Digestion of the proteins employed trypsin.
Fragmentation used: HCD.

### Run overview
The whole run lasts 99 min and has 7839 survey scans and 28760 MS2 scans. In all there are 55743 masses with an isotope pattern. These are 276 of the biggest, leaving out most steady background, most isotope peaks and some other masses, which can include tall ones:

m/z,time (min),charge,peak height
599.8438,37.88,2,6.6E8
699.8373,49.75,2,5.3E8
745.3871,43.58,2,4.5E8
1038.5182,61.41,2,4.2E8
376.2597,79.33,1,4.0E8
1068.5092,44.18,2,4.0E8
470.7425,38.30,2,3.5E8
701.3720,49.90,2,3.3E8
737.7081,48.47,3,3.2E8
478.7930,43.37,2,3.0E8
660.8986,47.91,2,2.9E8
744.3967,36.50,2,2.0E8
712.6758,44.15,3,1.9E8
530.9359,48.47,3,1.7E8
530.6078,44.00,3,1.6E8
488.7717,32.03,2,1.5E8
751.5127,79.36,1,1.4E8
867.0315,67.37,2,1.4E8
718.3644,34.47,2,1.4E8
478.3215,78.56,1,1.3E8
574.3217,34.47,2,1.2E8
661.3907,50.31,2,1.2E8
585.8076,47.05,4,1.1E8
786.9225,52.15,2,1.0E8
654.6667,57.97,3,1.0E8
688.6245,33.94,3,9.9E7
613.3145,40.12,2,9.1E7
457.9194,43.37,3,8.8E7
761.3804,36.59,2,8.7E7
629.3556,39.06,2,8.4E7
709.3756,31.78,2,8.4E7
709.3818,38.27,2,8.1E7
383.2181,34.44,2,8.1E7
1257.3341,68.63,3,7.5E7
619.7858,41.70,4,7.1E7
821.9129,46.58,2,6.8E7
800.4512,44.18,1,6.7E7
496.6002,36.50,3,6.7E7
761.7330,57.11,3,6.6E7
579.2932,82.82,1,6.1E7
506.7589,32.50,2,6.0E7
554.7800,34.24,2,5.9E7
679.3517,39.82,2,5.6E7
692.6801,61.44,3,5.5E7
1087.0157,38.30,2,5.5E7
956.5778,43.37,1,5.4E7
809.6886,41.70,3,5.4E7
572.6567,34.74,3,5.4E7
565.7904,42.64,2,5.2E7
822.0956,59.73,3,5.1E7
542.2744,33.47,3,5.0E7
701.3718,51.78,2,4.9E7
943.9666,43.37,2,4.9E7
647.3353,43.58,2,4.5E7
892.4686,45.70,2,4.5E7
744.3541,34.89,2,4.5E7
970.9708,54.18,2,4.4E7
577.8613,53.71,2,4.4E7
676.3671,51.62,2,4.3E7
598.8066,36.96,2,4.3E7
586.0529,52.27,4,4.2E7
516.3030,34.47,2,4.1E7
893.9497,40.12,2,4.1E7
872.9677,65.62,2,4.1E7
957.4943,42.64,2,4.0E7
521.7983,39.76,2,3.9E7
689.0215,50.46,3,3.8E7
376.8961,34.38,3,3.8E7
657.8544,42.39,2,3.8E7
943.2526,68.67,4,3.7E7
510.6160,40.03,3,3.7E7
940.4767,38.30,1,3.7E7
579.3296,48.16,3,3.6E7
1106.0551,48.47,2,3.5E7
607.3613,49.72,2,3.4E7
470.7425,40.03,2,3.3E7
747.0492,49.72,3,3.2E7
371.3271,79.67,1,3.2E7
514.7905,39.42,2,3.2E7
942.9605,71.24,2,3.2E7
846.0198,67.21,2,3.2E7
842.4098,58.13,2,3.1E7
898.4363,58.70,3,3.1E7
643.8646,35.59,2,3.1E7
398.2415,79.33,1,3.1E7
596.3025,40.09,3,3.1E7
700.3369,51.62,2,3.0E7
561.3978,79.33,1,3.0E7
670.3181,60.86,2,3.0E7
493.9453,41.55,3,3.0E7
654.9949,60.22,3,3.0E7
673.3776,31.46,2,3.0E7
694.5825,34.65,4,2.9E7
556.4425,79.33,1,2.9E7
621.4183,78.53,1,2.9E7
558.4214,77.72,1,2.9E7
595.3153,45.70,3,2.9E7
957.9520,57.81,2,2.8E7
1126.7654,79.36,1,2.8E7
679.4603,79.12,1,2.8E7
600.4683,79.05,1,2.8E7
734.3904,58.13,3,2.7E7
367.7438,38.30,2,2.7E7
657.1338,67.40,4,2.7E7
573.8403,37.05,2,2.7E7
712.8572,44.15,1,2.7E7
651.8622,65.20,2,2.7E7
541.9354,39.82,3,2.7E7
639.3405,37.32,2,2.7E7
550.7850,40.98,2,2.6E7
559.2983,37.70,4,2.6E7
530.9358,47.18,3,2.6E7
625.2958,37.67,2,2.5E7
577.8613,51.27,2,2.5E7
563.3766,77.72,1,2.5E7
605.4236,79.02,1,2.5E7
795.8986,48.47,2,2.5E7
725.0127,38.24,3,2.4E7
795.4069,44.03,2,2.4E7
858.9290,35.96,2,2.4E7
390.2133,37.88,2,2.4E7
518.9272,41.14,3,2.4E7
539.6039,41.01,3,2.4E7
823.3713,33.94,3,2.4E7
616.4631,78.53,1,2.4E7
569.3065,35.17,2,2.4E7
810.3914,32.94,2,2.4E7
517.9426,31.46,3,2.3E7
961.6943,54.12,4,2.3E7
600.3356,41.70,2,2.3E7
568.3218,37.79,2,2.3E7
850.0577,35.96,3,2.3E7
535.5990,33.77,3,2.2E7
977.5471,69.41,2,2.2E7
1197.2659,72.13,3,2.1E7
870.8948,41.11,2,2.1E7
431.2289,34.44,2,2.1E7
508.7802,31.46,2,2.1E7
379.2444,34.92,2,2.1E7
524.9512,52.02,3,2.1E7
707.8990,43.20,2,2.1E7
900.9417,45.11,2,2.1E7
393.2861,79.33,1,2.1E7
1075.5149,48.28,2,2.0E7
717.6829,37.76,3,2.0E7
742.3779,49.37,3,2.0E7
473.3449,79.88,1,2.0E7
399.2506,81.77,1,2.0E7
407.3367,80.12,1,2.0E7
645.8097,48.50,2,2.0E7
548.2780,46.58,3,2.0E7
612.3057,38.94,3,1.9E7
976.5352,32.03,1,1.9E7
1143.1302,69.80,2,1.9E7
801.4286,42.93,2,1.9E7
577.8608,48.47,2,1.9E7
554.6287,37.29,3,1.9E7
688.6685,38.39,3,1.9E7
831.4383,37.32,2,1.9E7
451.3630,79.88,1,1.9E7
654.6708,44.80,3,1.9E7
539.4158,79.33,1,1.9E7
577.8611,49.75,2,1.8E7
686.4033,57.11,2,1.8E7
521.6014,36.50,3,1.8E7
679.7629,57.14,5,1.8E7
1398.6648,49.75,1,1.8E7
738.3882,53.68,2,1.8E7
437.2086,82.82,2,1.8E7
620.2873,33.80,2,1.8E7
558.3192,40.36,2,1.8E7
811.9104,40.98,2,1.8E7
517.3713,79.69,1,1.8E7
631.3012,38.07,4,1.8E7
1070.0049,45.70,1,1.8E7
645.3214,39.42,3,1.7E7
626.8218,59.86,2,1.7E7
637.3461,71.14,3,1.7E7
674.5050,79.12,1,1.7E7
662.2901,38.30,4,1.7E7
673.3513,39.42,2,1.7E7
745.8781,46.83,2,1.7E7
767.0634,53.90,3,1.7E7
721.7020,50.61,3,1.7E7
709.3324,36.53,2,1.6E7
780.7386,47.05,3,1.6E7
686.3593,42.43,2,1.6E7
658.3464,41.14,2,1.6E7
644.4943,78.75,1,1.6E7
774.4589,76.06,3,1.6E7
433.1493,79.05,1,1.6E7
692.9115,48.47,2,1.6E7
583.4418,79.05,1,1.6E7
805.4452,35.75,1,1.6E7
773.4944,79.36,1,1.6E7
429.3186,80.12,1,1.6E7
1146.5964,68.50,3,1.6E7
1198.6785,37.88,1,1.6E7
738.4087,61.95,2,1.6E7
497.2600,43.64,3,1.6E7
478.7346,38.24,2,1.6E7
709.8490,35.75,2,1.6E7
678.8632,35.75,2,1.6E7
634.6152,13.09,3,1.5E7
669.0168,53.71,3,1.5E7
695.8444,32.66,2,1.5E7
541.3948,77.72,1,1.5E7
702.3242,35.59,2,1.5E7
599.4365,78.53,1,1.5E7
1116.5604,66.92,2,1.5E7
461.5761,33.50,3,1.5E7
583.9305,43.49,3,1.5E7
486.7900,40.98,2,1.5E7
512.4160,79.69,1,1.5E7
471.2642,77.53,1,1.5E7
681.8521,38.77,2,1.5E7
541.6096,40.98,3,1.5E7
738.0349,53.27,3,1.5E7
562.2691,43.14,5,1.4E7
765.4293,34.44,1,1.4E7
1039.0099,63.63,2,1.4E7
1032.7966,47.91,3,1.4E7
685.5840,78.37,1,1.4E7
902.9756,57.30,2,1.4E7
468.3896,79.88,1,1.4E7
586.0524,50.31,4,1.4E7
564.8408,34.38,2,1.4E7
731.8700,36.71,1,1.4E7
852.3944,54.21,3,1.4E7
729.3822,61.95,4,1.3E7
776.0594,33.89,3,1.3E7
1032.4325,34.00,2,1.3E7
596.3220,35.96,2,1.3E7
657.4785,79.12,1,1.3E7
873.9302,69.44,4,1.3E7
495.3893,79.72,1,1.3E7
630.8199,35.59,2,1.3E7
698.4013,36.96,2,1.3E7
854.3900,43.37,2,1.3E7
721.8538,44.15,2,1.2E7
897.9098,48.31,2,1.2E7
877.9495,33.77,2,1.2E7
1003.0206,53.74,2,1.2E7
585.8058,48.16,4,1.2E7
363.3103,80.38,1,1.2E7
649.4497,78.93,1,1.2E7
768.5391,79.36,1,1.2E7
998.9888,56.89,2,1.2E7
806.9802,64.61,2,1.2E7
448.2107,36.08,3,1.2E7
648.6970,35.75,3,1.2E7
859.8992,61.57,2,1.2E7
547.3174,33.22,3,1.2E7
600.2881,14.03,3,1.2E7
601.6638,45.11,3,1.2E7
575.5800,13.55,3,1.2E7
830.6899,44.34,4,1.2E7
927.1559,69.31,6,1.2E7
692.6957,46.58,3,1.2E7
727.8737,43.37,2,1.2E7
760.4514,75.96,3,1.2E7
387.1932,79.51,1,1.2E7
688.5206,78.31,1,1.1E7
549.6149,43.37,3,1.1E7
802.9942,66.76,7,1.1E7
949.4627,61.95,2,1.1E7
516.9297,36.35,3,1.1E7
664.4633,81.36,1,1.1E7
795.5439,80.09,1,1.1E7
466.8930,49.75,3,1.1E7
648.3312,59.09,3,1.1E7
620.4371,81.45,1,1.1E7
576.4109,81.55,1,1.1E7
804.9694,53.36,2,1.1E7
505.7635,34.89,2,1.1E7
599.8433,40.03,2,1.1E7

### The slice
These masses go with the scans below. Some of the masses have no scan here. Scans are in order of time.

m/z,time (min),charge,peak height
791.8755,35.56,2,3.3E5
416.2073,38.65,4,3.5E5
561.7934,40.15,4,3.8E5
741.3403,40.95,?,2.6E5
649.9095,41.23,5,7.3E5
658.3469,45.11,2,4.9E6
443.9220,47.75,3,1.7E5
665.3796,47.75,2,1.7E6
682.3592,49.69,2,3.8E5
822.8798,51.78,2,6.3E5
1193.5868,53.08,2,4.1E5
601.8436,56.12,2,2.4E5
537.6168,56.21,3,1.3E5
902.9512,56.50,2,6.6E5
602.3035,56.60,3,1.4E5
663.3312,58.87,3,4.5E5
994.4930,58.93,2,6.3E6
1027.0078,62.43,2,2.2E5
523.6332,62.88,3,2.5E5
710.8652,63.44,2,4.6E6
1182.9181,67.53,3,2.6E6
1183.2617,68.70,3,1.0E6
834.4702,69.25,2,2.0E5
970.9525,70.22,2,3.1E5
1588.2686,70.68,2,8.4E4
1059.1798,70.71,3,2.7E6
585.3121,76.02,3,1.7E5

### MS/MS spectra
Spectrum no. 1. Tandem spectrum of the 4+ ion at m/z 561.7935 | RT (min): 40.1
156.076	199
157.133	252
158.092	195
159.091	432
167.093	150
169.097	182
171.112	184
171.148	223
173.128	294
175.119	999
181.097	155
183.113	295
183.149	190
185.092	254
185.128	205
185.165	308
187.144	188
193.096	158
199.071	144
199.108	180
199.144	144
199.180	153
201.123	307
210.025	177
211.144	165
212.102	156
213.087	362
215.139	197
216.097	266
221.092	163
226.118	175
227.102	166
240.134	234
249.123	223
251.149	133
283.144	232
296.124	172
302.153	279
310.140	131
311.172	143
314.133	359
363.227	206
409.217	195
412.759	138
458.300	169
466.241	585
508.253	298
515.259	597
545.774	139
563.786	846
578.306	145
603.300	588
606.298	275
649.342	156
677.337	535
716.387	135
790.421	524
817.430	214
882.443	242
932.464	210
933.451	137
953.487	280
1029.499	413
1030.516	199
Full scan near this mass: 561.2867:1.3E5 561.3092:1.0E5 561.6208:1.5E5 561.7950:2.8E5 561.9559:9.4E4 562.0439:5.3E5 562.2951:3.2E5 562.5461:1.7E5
Peptide call: GGGPSHLAILSQPPDTIHGSFR
Certainty: 99%
Interpreted peaks: 157.133: int(LA-28) | 158.092: y1-17 | 173.128: int(LS-28) | 175.119: y1 | 183.113: int(LS-18) | 185.092: int(PS) | 185.128: int(LA) | 187.144: int(TI-28) | 201.123: int(LS) | 212.102: int(GGP) | 213.087: int(PD) | 215.139: int(TI) | 216.097: int(SQ) | 226.118: int(QP) | 251.149: int(HL) | 296.124: int(PDT-18) | 302.153: y5^2 | 310.140: int(PPD) | 314.133: int(PDT) | 409.217: y3 | 466.241: y4 | 515.259: y9^2 | 563.786: y10^2 | 578.306: a7 | 603.300: y5 | 606.298: b7 | 649.342: a8 | 677.337: b8 | 716.387: y6 | 790.421: b9 | 817.430: y7 | 932.464: y8

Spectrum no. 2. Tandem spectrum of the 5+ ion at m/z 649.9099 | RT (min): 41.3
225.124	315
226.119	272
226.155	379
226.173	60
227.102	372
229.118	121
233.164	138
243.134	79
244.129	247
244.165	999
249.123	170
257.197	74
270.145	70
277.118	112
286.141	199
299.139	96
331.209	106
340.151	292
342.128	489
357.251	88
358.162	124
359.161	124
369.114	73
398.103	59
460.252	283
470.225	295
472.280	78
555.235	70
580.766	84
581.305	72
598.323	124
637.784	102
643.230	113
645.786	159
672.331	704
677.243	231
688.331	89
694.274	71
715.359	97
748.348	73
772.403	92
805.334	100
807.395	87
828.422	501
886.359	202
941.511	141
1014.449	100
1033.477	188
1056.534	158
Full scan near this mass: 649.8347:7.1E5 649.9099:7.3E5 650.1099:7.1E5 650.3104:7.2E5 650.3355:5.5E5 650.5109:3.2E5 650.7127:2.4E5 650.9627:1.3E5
Peptide call: KPEDWDDKEFIPDPEDKKPEGYDDIPK
Certainty: 90%
Interpreted peaks: 226.155: b2 | 227.102: b4-17^2 | 244.165: y2 | 342.128: int(PED) | 357.251: y3 | 470.225: b4 | 472.280: y4 | 598.323: int(PEDKK) | 645.786: b10^2 | 677.243: int(PEGYDD) | 807.395: y7 | 886.359: b7 | 1014.449: b8 | 1033.477: y9

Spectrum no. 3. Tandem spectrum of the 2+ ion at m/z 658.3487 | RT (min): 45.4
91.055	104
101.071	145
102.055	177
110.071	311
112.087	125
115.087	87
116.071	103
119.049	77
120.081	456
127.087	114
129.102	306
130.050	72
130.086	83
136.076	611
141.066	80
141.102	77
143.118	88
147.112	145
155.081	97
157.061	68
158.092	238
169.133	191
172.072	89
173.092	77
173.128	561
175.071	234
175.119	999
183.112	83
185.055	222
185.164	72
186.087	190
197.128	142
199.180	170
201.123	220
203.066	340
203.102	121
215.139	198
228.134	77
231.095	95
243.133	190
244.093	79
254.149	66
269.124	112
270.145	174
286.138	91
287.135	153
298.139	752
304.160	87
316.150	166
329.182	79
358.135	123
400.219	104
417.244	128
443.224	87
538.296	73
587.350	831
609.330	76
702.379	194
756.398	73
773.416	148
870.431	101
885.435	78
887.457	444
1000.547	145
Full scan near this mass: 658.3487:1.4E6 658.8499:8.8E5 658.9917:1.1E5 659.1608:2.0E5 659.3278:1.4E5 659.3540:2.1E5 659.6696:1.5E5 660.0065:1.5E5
Peptide call: DSLINAN(deam)GLIER
Certainty: 50%
Competing matches: DSLINAN(deam)GIIER - 50%
I/L variants: identical fragment masses.
Interpreted peaks (first sequence): 102.055: E immonium | 112.087: R-17 immonium | 158.092: y1-17 | 173.128: int(SL-28) | 175.071: a2 | 175.119: y1 | 183.112: int(SL-18) | 185.055: b2-18 | 186.087: int(NA) | 201.123: int(SL) | 203.066: b2 | 215.139: int(IE-28) | 228.134: int(IN) | 243.133: int(IE) | 244.093: int(AN(deam)G) | 286.138: int(N(deam)GL) | 287.135: y2-17 | 298.139: b3-18 | 304.160: y2 | 316.150: b3 | 358.135: int(NAN(deam)G) | 400.219: y3-17 | 417.244: y3 | 587.350: y5 | 702.379: y6 | 773.416: y7 | 870.431: y8-17 | 887.457: y8 | 1000.547: y9

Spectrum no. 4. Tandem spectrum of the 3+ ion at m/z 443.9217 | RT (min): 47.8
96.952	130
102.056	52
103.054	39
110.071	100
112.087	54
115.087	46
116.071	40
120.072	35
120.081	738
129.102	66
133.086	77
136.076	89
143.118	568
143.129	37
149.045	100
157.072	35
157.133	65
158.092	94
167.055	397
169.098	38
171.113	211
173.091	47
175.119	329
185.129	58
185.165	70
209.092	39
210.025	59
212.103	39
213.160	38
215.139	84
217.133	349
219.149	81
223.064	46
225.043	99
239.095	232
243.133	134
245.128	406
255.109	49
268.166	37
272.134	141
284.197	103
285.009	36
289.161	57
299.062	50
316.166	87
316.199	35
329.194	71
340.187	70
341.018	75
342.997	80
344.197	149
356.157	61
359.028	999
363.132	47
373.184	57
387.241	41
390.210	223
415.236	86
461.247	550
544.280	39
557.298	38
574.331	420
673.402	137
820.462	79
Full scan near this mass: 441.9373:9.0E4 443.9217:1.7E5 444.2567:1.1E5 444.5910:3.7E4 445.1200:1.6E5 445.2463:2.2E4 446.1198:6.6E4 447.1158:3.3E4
Peptide call: AVIEPFVIATNR
Certainty: 99%
Interpreted peaks: 102.056: E immonium | 112.087: R-17 immonium | 120.081: F immonium | 143.118: a2 | 157.133: int(IA-28) | 158.092: y1-17 | 171.113: b2 | 173.091: int(AT) | 175.119: y1 | 185.129: int(IA) | 185.165: int(VI-28) | 213.160: int(VI) | 215.139: int(IE-28) | 217.133: int(PF-28) | 243.133: int(IE) | 245.128: int(PF) | 272.134: y2-17 | 284.197: b3 | 289.161: y2 | 340.187: int(IEP) | 344.197: int(PFV) | 373.184: y3-17 | 390.210: y3 | 461.247: y4 | 557.298: y5-17 | 574.331: y5 | 673.402: y6 | 820.462: y7

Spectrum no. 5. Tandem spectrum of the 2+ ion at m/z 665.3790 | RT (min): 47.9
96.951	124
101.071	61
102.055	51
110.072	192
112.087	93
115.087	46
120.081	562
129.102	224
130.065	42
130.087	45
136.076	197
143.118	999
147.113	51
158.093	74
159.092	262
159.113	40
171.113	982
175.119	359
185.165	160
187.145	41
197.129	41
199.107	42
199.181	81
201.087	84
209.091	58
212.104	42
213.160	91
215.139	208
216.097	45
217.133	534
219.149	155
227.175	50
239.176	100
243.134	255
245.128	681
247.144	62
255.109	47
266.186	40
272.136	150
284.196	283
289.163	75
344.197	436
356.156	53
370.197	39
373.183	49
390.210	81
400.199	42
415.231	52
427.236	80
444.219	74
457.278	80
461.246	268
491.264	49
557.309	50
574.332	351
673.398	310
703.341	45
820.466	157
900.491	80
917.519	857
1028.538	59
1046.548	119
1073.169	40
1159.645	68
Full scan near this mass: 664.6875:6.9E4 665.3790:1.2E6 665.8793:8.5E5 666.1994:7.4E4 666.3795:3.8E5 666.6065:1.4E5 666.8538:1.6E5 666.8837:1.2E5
The same neutral mass as scan 4, in a different charge state and at about the same time. Recurring here: scan 4's b3, y1, y2, y3, y4, y5, y6 and y7.
Peptide call: AVIEPFVIATNR
Certainty: 99%
Interpreted peaks: 102.055: E immonium | 112.087: R-17 immonium | 120.081: F immonium | 143.118: a2 | 158.093: y1-17 | 171.113: b2 | 175.119: y1 | 185.165: int(VI-28) | 213.160: int(VI) | 215.139: int(IE-28) | 216.097: int(TN) | 217.133: int(PF-28) | 219.149: int(FV-28) | 243.134: int(IE) | 245.128: int(PF) | 247.144: int(FV) | 266.186: b3-18 | 272.136: y2-17 | 284.196: b3 | 289.163: y2 | 344.197: int(PFV) | 373.183: y3-17 | 390.210: y3 | 444.219: y4-17 | 457.278: int(PFVI) | 461.246: y4 | 557.309: y5-17 | 574.332: y5 | 673.398: y6 | 820.466: y7 | 900.491: y8-17 | 917.519: y8 | 1159.645: y10

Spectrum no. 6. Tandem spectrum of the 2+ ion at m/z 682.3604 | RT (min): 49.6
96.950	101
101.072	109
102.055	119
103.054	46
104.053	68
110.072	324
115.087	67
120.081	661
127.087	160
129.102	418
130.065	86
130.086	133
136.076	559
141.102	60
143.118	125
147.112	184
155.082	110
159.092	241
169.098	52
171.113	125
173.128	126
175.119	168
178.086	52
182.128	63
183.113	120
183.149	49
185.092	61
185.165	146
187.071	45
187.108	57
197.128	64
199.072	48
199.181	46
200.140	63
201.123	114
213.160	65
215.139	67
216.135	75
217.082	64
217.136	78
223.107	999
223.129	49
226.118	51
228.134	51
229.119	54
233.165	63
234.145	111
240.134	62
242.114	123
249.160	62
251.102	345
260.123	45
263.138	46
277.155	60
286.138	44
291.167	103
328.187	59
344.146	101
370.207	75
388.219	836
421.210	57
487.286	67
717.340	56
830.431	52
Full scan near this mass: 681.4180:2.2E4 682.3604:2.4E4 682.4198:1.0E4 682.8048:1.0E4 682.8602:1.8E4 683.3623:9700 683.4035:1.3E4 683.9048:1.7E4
Peptide call: SYLGIIDDVPGSK
Certainty: 99%
Interpreted peaks: 127.087: int(PG-28) | 129.102: y1-18 | 130.086: y1-17 | 136.076: Y immonium | 143.118: int(LG-28) | 147.112: y1 | 155.082: int(PG) | 171.113: int(LG) | 197.128: int(VP) | 201.123: int(ID-28) | 216.135: y2-18 | 223.107: a2 | 229.119: int(ID) | 234.145: y2 | 242.114: int(PGS) | 249.160: int(YL-28) | 251.102: b2 | 277.155: int(YL) | 291.167: y3 | 344.146: int(IDD) | 370.207: y4-18 | 388.219: y4 | 421.210: b4 | 487.286: y5 | 717.340: y7 | 830.431: y8

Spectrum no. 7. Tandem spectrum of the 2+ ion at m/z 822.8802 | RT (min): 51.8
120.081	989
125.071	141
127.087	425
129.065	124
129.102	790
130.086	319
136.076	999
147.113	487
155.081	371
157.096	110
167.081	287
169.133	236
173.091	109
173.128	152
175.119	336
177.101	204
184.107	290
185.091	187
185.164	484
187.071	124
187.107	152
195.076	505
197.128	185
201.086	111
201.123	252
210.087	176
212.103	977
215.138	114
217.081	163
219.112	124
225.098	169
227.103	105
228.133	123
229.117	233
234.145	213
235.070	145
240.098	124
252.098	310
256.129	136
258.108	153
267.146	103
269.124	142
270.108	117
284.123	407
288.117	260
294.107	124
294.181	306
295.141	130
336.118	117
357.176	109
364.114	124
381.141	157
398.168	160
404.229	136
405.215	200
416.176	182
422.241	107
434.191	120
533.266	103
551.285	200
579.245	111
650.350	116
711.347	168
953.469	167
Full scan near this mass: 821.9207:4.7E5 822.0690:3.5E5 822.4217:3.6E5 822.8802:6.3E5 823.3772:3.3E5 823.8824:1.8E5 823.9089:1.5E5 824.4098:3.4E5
Peptide call: NPGEYSEAFVEQFK
Certainty: 99%
Interpreted peaks: 120.081: F immonium | 127.087: int(PG-28) | 129.102: y1-18 | 130.086: y1-17 | 136.076: Y immonium | 147.113: y1 | 155.081: int(PG) | 173.091: int(EA-28) | 184.107: a2 | 187.071: int(GE) | 195.076: b2-17 | 201.086: int(EA) | 201.123: int(VE-28) | 212.103: b2 | 217.081: int(SE) | 219.112: int(AF) | 229.117: int(VE) | 240.098: int(EQ-18) | 252.098: b3-17 | 258.108: int(EQ) | 269.124: b3 | 270.108: int(SEA-18) | 284.123: int(PGE) | 288.117: int(SEA) | 294.181: y2 | 357.176: int(VEQ) | 381.141: b4-17 | 398.168: b4 | 404.229: y3-18 | 405.215: y3-17 | 422.241: y3 | 533.266: y4-18 | 551.285: y4 | 650.350: y5

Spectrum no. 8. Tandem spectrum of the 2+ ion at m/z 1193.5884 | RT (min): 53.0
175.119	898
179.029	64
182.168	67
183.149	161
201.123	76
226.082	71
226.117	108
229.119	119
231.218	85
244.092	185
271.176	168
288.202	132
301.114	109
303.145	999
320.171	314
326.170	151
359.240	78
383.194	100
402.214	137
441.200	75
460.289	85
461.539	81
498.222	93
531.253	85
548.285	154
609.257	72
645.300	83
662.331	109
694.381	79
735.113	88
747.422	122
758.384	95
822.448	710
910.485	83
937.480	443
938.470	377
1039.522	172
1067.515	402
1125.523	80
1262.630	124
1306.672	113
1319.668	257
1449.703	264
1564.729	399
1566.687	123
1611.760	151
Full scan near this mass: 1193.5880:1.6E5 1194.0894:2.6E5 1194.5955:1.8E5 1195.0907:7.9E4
Peptide call: YRVENLYEGPLDDQYATAIR
Certainty: 99%
Interpreted peaks: 175.119: y1 | 201.123: int(VE-28) | 226.082: int(EN-18) | 229.119: int(VE) | 244.092: int(EN) | 271.176: y2-17 | 288.202: y2 | 303.145: b2-17 | 320.171: b2 | 326.170: int(PLD) | 359.240: y3 | 383.194: int(GPLD) | 402.214: b3-17 | 441.200: int(PLDD) | 460.289: y4 | 531.253: b4-17 | 548.285: b4 | 645.300: b5-17 | 662.331: b5 | 694.381: y6 | 758.384: b6-17 | 822.448: y7 | 937.480: y8 | 938.470: b7 | 1039.522: a8 | 1067.515: b8 | 1262.630: y11 | 1319.668: y12 | 1449.703: b12 | 1564.729: b13 | 1611.760: y14

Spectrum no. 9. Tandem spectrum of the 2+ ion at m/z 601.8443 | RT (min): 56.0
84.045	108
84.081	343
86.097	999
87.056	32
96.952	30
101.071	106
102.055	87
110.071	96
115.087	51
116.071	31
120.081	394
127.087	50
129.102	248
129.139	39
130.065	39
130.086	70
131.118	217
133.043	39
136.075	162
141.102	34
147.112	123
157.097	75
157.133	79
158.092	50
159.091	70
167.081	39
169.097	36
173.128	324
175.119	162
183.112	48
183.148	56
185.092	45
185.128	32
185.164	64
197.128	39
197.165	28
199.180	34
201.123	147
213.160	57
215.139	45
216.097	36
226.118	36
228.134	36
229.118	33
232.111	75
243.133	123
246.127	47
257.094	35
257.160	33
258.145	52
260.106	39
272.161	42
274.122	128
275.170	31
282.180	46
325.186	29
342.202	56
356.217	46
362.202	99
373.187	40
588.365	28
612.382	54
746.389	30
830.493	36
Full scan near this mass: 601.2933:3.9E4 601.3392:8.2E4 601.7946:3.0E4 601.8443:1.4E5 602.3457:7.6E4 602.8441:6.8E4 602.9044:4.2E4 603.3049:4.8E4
Peptide call: LC(cam)VIELLSQK
Certainty: 99%
Interpreted peaks: 84.045: E-18 immonium | 84.081: K-17 immonium | 86.097: L/I immonium | 101.071: Q immonium | 102.055: E immonium | 129.102: y1-18 | 130.086: y1-17 | 133.043: C(cam) immonium | 147.112: y1 | 246.127: a2 | 257.160: y2-18 | 258.145: y2-17 | 274.122: b2 | 275.170: y2 | 342.202: int(VIE) | 356.217: int(IEL) | 362.202: y3 | 373.187: b3 | 588.365: y5 | 830.493: y7

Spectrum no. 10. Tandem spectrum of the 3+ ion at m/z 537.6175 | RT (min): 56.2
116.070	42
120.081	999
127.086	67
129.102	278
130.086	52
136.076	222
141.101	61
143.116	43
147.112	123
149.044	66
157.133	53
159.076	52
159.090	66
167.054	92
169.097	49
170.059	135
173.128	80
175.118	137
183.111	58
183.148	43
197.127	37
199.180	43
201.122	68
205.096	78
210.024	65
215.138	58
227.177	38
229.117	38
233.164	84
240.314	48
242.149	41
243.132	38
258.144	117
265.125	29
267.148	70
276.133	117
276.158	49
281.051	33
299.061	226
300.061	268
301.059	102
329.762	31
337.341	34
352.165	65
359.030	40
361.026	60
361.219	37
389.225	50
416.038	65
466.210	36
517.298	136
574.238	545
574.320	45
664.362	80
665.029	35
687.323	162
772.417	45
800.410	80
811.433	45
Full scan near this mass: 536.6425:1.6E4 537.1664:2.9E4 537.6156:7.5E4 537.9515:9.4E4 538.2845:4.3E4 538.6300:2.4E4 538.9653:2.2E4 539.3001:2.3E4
Peptide call: none found

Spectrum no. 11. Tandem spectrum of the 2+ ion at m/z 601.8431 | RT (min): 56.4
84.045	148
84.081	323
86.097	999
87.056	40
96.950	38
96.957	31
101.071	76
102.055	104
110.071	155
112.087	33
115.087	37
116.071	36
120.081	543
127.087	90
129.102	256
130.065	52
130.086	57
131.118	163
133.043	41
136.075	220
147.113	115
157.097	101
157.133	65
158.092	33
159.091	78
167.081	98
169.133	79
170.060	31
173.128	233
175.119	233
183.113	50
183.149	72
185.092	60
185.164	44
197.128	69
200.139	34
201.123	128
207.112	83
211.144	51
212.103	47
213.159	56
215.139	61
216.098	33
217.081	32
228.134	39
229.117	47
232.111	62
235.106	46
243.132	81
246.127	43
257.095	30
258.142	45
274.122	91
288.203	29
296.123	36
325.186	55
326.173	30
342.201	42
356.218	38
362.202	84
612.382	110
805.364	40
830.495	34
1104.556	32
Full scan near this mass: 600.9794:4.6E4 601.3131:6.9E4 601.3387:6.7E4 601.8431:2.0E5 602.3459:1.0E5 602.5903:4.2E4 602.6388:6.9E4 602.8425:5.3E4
The same precursor as scan 9 and at about the same time. Recurring here: that scan's b2, y1, y3 and y7.
Peptide call: LC(cam)VIELLSQK
Certainty: 90%
Interpreted peaks: 84.045: E-18 immonium | 84.081: K-17 immonium | 86.097: L/I immonium | 101.071: Q immonium | 102.055: E immonium | 129.102: y1-18 | 130.086: y1-17 | 133.043: C(cam) immonium | 147.113: y1 | 246.127: a2 | 258.142: y2-17 | 274.122: b2 | 342.201: int(VIE) | 356.218: int(IEL) | 362.202: y3 | 830.495: y7

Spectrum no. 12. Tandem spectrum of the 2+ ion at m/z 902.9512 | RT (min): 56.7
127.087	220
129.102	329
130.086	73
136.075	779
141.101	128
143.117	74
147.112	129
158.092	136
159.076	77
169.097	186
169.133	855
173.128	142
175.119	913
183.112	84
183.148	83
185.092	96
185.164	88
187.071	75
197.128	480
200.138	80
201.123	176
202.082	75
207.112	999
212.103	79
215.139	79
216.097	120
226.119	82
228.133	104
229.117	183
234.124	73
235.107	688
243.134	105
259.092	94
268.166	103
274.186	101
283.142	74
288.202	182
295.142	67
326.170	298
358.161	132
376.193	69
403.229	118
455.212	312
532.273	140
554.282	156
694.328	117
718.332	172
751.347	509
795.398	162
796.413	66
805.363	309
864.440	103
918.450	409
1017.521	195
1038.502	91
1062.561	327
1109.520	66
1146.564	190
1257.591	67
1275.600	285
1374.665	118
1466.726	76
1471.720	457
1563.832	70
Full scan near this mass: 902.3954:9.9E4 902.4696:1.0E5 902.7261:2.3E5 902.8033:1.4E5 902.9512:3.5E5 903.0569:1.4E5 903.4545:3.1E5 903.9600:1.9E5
Peptide call: AYVPVEEVLSGEEIDR
Certainty: 99%
Interpreted peaks: 136.075: Y immonium | 158.092: y1-17 | 159.076: int(GE-28) | 169.133: int(VP-28) | 173.128: int(LS-28) | 175.119: y1 | 183.112: int(LS-18) | 187.071: int(GE) | 197.128: int(VP) | 201.123: int(LS) | 207.112: a2 | 215.139: int(EI-28) | 229.117: int(VE) | 235.107: b2 | 243.134: int(EI) | 259.092: int(EE) | 326.170: int(PVE) | 358.161: int(VEE) | 403.229: y3 | 455.212: int(PVEE) | 532.273: y4 | 554.282: int(PVEEV) | 718.332: y6 | 805.363: y7 | 918.450: y8 | 1017.521: y9 | 1146.564: y10 | 1257.591: y11-18 | 1275.600: y11 | 1374.665: y12 | 1471.720: y13

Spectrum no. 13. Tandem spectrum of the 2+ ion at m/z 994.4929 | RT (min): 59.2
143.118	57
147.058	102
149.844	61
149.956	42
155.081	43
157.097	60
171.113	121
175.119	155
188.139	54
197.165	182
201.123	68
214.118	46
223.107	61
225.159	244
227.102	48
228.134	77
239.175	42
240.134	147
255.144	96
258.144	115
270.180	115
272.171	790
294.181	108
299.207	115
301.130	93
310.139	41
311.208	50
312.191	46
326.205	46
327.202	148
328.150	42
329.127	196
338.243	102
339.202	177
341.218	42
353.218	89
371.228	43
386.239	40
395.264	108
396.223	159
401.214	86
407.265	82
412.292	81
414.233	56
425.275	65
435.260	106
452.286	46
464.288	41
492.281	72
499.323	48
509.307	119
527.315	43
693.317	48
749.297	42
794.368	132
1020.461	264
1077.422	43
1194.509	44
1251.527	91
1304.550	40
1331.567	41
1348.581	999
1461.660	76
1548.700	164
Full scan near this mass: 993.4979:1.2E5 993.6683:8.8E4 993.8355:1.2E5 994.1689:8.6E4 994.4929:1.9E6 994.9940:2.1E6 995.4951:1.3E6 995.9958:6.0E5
Peptide call: VNISLIVNDEEAEQC(cam)VR
Certainty: 90%
Interpreted peaks: 175.119: y1 | 214.118: b2 | 299.207: a3 | 327.202: b3 | 386.239: a4 | 396.223: b4-18 | 414.233: b4 | 499.323: a5 | 509.307: b5-18 | 527.315: b5 | 1348.581: y11 | 1461.660: y12

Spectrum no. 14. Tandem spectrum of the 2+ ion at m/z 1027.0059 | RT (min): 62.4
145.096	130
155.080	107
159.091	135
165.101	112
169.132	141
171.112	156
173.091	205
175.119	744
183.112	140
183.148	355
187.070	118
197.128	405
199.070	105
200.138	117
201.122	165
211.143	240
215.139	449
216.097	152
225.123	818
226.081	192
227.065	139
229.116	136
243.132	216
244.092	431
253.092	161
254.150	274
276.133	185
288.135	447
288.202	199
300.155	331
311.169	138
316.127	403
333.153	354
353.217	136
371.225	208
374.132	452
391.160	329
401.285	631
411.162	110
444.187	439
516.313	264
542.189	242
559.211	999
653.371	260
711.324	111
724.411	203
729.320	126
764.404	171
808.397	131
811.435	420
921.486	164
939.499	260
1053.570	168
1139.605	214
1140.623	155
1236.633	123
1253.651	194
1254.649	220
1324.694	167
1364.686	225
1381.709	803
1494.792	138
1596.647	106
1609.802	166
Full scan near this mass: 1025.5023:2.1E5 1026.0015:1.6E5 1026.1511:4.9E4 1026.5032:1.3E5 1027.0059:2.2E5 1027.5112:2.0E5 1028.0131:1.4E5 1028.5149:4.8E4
Peptide call: (pyro)-QGFQDIGANSLQSAHDLLR
Certainty: 99%
Interpreted peaks: 171.112: int(IG) | 175.119: y1 | 183.112: int(SL-18) | 201.122: int(SL) | 216.097: int(QS) | 229.116: int(DI) | 244.092: int(QD) | 253.092: int(HD) | 276.133: int(FQ) | 288.135: a3 | 288.202: y2 | 316.127: b3 | 333.153: int(GFQ) | 391.160: int(FQD) | 401.285: y3 | 411.162: int(SAHD) | 444.187: b4 | 516.313: y4 | 542.189: b5-17 | 559.211: b5 | 653.371: y5 | 724.411: y6 | 729.320: b7 | 811.435: y7 | 921.486: y8-18 | 939.499: y8 | 1139.605: y10 | 1236.633: y11-17 | 1253.651: y11 | 1254.649: y11 M+1 | 1324.694: y12 | 1364.686: y13-17 | 1381.709: y13 | 1494.792: y14 | 1609.802: y15

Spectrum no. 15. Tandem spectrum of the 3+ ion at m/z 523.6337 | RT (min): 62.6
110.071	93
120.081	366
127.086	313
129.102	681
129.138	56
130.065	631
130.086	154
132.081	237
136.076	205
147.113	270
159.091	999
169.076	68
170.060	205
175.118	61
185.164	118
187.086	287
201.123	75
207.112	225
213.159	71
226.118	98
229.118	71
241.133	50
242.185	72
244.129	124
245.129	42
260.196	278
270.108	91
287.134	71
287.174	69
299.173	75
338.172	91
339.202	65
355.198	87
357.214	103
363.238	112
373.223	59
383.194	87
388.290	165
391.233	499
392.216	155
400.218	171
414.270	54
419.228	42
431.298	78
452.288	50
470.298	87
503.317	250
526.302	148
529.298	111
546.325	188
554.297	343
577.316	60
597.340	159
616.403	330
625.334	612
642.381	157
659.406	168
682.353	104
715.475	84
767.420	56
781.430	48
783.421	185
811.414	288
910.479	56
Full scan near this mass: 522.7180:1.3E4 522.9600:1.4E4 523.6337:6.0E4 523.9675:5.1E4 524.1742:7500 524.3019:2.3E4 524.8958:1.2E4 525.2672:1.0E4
Peptide call: SFKYVWVLDK(carb)LK
Certainty: 90%
Interpreted peaks: 120.081: F immonium | 129.102: y1-18 | 130.086: y1-17 | 136.076: Y immonium | 147.113: y1 | 159.091: W immonium | 207.112: a2 | 242.185: y2-18 | 260.196: y2 | 391.233: int(KYV) | 400.218: int(LDK(carb)) | 414.270: y3-17 | 431.298: y3 | 529.298: y4-17 | 546.325: y4 | 577.316: int(KYVW) | 597.340: a5 | 625.334: b5 | 642.381: y5-17 | 659.406: y5 | 783.421: a6 | 811.414: b6 | 910.479: b7

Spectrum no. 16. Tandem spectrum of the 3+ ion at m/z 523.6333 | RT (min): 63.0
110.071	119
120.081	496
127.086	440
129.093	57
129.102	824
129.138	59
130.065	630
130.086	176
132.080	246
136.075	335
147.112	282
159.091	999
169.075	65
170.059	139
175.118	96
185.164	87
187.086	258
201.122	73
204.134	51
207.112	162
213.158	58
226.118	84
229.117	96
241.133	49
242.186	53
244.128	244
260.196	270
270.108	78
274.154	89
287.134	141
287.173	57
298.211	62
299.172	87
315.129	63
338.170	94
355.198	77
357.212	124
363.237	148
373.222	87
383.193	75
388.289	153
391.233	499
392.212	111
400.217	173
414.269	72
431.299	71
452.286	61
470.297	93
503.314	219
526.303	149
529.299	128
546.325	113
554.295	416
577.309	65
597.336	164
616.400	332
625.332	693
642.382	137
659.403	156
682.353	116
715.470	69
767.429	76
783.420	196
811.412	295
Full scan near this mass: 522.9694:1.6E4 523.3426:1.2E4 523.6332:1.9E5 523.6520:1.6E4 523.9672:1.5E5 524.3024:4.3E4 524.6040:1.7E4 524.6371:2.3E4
Same precursor as scan 15 and at about the same time. Recurring here: scan 15's b5, b6, y1, y2, y3, y4 and y5.
Peptide call: SFKYVWVLDK(carb)LK
Certainty: 90%
Interpreted peaks: 120.081: F immonium | 129.102: y1-18 | 130.086: y1-17 | 136.075: Y immonium | 147.112: y1 | 159.091: W immonium | 207.112: a2 | 242.186: y2-18 | 260.196: y2 | 391.233: int(KYV) | 400.217: int(LDK(carb)) | 414.269: y3-17 | 431.299: y3 | 529.299: y4-17 | 546.325: y4 | 577.309: int(KYVW) | 597.336: a5 | 625.332: b5 | 642.382: y5-17 | 659.403: y5 | 783.420: a6 | 811.412: b6

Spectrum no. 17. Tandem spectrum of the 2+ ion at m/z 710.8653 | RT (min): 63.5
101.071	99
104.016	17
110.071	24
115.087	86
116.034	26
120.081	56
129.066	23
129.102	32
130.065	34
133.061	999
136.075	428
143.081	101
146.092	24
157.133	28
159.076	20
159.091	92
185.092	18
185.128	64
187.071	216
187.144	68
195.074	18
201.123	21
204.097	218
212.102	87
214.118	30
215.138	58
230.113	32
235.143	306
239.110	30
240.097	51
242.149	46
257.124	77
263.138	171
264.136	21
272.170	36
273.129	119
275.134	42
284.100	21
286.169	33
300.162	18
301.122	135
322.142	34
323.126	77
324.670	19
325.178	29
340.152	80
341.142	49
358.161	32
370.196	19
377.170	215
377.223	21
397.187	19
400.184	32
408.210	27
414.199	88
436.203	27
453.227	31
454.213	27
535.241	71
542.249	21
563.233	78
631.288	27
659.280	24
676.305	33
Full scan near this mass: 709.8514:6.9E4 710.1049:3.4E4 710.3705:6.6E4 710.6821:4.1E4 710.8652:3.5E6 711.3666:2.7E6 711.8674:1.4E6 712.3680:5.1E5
Peptide call: unassigned

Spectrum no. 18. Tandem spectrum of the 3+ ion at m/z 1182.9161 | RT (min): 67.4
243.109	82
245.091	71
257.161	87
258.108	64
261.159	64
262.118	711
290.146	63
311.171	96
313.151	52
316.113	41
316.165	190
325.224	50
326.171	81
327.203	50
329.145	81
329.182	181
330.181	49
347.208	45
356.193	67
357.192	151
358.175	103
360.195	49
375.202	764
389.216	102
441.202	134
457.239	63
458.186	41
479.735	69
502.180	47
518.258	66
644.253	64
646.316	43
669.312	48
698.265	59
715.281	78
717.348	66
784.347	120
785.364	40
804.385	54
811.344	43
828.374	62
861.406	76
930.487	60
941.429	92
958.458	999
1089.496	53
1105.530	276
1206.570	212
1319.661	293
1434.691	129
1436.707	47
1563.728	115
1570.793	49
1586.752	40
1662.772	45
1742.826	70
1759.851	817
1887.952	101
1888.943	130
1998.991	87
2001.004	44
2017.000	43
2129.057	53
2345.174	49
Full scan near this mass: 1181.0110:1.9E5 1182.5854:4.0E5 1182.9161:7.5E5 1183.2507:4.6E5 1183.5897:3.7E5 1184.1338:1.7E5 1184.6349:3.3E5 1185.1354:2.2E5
Peptide call: NFLAGEEDNVISQIQKPVEDLTFPGSAQEVDR at M+1
Certainty: 40%
Competing matches: NFLAGEEDNVISQ(deam)IQKPVEDLTFPGSAQEVDR - 25%; NFLAGEEDNVISQIQ(deam)KPVEDLTFPGSAQEVDR - 20%
Interpreted peaks (first sequence): 245.091: b2-17 | 257.161: int(QK) | 258.108: int(QE) | 261.159: int(FL) | 262.118: b2 | 290.146: y2 | 311.171: int(ISQ-18) | 313.151: int(PGSA) | 316.113: int(GEE) | 325.224: int(KPV) | 326.171: int(PVE) | 327.203: int(NVI) | 329.145: int(DNV) | 329.182: int(ISQ) | 347.208: a3 | 357.192: b3-18 | 358.175: b3-17 | 375.202: b3 | 389.216: y3 | 457.239: int(SQIQ) | 458.186: int(EDNV) | 479.735: y9^2 | 518.258: y4 | 646.316: y5 | 717.348: y6 | 804.385: y7 | 861.406: y8 | 941.429: y9-17 | 958.458: y9 | 1089.496: b10 | 1105.530: y10 | 1206.570: y11 | 1319.661: y12 | 1434.691: y13 | 1563.728: y14 | 1742.826: y16-17 | 1759.851: y16 | 1887.952: y17 | 1888.943: y17 M+1 | 1998.991: y18-17

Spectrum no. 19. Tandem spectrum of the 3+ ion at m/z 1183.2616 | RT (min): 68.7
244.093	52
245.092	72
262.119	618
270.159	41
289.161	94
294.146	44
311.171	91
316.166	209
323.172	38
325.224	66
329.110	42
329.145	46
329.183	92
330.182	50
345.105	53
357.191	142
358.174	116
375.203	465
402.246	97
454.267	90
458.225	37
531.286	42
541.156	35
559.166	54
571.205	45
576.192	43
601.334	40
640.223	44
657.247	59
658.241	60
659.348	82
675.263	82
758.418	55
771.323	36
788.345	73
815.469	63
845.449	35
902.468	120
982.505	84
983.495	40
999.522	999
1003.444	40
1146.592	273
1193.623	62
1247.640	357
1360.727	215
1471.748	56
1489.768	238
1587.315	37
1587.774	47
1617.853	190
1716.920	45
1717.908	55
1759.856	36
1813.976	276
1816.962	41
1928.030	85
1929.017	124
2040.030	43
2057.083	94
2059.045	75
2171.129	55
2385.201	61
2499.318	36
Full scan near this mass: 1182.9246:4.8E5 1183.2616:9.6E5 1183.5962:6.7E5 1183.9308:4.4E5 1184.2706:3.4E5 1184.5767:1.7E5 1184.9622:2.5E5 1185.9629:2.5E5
Peptide call: NFLSGSDDNVISQIEN(deam)PVKELTFPGSVQEINR
Certainty: 45%
Competing matches: NFLSGSDDNVISQ(deam)IENPVKELTFPGSVQEINR - 30%; NFLSGSDDNVISQIENPVKELTFPGSVQEINR at M+1 - 15%
Interpreted peaks (first sequence): 245.092: b2-17 | 262.119: b2 | 289.161: y2 | 311.171: int(ISQ-18) | 325.224: int(PVK) | 329.145: int(DNV) | 329.183: int(ISQ) | 330.182: y5^2 | 345.105: int(DDN) | 357.191: b3-18 | 358.174: b3-17 | 375.203: b3 | 402.246: y3 | 454.267: int(PVKE) | 458.225: int(SQIE) | 531.286: y4 | 659.348: y5 | 758.418: y6 | 845.449: y7 | 902.468: y8 | 982.505: y9-17 | 999.522: y9 | 1146.592: y10 | 1193.623: y21^2 | 1247.640: y11 | 1360.727: y12 | 1471.748: y26^2 | 1489.768: y13 | 1617.853: y14 | 1716.920: y15 | 1813.976: y16 | 1929.017: y17 | 2040.030: y18-18 | 2171.129: y19 | 2499.318: y22

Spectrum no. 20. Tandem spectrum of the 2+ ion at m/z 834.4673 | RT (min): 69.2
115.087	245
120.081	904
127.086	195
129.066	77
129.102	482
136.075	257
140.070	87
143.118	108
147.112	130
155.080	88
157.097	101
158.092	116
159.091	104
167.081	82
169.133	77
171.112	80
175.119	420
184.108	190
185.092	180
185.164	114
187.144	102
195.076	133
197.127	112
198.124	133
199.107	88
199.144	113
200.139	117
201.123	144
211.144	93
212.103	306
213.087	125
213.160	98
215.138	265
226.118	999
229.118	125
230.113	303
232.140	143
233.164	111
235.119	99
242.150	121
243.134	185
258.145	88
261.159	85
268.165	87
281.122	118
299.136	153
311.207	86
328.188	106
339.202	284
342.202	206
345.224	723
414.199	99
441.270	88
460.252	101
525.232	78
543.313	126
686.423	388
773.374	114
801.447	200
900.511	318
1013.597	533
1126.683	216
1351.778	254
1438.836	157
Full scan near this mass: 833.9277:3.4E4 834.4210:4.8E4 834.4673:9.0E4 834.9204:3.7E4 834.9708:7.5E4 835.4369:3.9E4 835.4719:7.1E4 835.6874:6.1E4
Peptide call: QTSPQIIVDLLDIGR
Certainty: 99%
Interpreted peaks: 158.092: y1-17 | 175.119: y1 | 212.103: b2-18 | 213.087: b2-17 | 230.113: b2 | 232.140: y2 | 299.136: b3-18 | 328.188: int(IVD) | 339.202: int(PQI) | 342.202: int(DLL) | 345.224: y3 | 414.199: b4 | 441.270: int(IIVD) | 460.252: y4 | 525.232: b5-17 | 686.423: y6 | 801.447: y7 | 900.511: y8 | 1013.597: y9 | 1126.683: y10 | 1438.836: y13

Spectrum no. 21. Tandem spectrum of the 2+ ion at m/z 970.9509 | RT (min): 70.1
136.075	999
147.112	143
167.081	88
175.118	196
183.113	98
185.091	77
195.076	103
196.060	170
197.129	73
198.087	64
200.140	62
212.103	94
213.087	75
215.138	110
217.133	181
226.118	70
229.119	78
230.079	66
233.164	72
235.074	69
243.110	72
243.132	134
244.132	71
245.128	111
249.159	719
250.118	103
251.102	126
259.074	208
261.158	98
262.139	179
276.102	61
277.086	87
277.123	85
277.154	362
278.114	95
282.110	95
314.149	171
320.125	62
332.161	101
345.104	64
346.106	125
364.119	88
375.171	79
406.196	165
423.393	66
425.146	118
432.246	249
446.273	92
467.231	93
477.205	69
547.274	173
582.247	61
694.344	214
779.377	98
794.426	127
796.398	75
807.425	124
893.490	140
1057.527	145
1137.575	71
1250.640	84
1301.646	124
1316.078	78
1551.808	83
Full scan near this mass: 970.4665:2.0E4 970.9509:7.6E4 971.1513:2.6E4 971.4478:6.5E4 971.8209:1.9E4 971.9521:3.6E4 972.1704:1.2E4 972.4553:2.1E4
Peptide call: YIEM(ox)SPFSYLFDGLDK
Certainty: 99%
Interpreted peaks: 136.075: Y immonium | 147.112: y1 | 167.081: int(SP-18) | 185.091: int(SP) | 215.138: int(IE-28) | 217.133: int(PF-28) | 229.119: int(LD) | 233.164: int(LF-28) | 235.074: int(M(ox)S) | 243.132: int(IE) | 244.132: y2-18 | 245.128: int(PF) | 249.159: a2 | 251.102: int(SY) | 259.074: int(EM(ox)-18) | 261.158: int(LF) | 262.139: y2 | 277.086: int(EM(ox)) | 277.154: b2 | 314.149: int(SPF-18) | 320.125: int(FDG) | 332.161: int(SPF) | 346.106: int(EM(ox)S-18) | 364.119: int(EM(ox)S) | 406.196: b3 | 432.246: y4 | 477.205: int(IEM(ox)S) | 547.274: y5 | 694.344: y6 | 807.425: y7 | 1057.527: y9 | 1301.646: y11

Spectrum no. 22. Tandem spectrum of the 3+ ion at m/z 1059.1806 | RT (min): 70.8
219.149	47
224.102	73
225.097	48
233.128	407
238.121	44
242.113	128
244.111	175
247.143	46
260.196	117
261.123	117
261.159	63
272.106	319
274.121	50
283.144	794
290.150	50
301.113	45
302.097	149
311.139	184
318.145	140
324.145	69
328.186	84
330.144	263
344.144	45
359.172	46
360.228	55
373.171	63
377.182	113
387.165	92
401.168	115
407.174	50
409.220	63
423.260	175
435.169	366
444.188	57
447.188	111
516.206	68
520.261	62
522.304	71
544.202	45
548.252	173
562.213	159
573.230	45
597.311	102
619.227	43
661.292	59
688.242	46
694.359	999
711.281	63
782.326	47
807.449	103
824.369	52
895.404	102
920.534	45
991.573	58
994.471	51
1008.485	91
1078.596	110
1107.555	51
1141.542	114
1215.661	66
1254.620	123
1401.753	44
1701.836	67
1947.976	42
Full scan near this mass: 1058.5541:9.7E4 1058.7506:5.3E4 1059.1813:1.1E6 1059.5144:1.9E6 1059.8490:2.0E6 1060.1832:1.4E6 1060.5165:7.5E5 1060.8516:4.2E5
Peptide call: YFSGPYGEDVIFVANDWHSALIPC(pam)YLK
Certainty: 90%
Interpreted peaks: 224.102: int(SGP-18) | 242.113: int(SGP) | 260.196: y2 | 283.144: a2 | 301.113: int(AND) | 302.097: int(GED) | 311.139: b2 | 318.145: int(GPY) | 328.186: int(DVI) | 344.144: int(EDV) | 360.228: int(VIF) | 401.168: int(GEDV) | 409.220: int(HSAL) | 423.260: y3 | 435.169: int(PC(pam)Y) | 447.188: int(PYGE) | 548.252: int(IPC(pam)Y) | 562.213: int(PYGED) | 597.311: y4 | 694.359: y5 | 807.449: y6 | 920.534: y7 | 991.573: y8 | 1078.596: y9 | 1215.661: y10 | 1401.753: y11 | 1701.836: y14 | 1947.976: y16

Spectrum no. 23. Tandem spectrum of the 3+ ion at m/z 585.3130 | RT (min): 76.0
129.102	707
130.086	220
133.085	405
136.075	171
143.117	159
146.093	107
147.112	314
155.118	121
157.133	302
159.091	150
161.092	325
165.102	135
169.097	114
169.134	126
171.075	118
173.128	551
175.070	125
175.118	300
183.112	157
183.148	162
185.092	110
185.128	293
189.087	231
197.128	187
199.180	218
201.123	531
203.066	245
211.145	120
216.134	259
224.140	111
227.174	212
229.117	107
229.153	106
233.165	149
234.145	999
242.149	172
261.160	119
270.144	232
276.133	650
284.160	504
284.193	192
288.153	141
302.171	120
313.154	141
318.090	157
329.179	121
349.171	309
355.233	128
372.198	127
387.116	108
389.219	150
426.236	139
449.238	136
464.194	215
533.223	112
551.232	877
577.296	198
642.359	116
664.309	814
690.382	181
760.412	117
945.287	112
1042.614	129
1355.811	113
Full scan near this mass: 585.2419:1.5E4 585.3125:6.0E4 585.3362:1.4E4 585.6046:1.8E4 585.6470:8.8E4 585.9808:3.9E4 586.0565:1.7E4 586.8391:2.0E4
Peptide call: TSLFQLLSSIISDDSK
Certainty: 99%
Interpreted peaks: 129.102: y1-18 | 130.086: y1-17 | 147.112: y1 | 161.092: a2 | 171.075: b2-18 | 189.087: b2 | 216.134: y2-18 | 234.145: y2 | 270.144: int(LSS-18) | 284.160: b3-18 | 288.153: int(LSS) | 302.171: b3 | 318.090: int(SDD) | 349.171: y3 | 355.233: int(QLL) | 389.219: int(LFQ) | 449.238: b4 | 464.194: y4 | 533.223: y5-18 | 551.232: y5 | 577.296: b5 | 664.309: y6 | 690.382: b6

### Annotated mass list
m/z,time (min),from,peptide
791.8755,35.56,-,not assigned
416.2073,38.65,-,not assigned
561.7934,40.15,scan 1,GGGPSHLAILSQPPDTIHGSFR
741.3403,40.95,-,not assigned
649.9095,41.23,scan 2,KPEDWDDKEFIPDPEDKKPEGYDDIPK
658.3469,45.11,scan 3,DSLINAN(deam)GLIER (I or L uncertain)
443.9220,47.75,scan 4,AVIEPFVIATNR
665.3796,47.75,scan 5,AVIEPFVIATNR
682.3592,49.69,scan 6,SYLGIIDDVPGSK
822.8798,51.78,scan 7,NPGEYSEAFVEQFK
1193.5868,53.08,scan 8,YRVENLYEGPLDDQYATAIR
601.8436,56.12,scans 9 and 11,LC(cam)VIELLSQK
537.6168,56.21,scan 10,not assigned
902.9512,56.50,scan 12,AYVPVEEVLSGEEIDR
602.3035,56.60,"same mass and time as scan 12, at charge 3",AYVPVEEVLSGEEIDR
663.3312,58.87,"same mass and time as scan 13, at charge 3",VNISLIVNDEEAEQC(cam)VR
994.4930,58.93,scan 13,VNISLIVNDEEAEQC(cam)VR
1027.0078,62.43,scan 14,(pyro)-QGFQDIGANSLQSAHDLLR
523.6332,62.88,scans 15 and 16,SFKYVWVLDK(carb)LK
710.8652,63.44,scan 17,not assigned
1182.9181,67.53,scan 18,NFLAGEEDNVISQIQKPVEDLTFPGSAQEVDR at M+1 (modification uncertain)
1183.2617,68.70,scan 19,NFLSGSDDNVISQIEN(deam)PVKELTFPGSVQEINR (modification uncertain)
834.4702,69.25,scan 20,QTSPQIIVDLLDIGR
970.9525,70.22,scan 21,YIEM(ox)SPFSYLFDGLDK
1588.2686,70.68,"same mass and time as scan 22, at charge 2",YFSGPYGEDVIFVANDWHSALIPC(pam)YLK
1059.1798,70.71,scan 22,YFSGPYGEDVIFVANDWHSALIPC(pam)YLK
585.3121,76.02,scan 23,TSLFQLLSSIISDDSK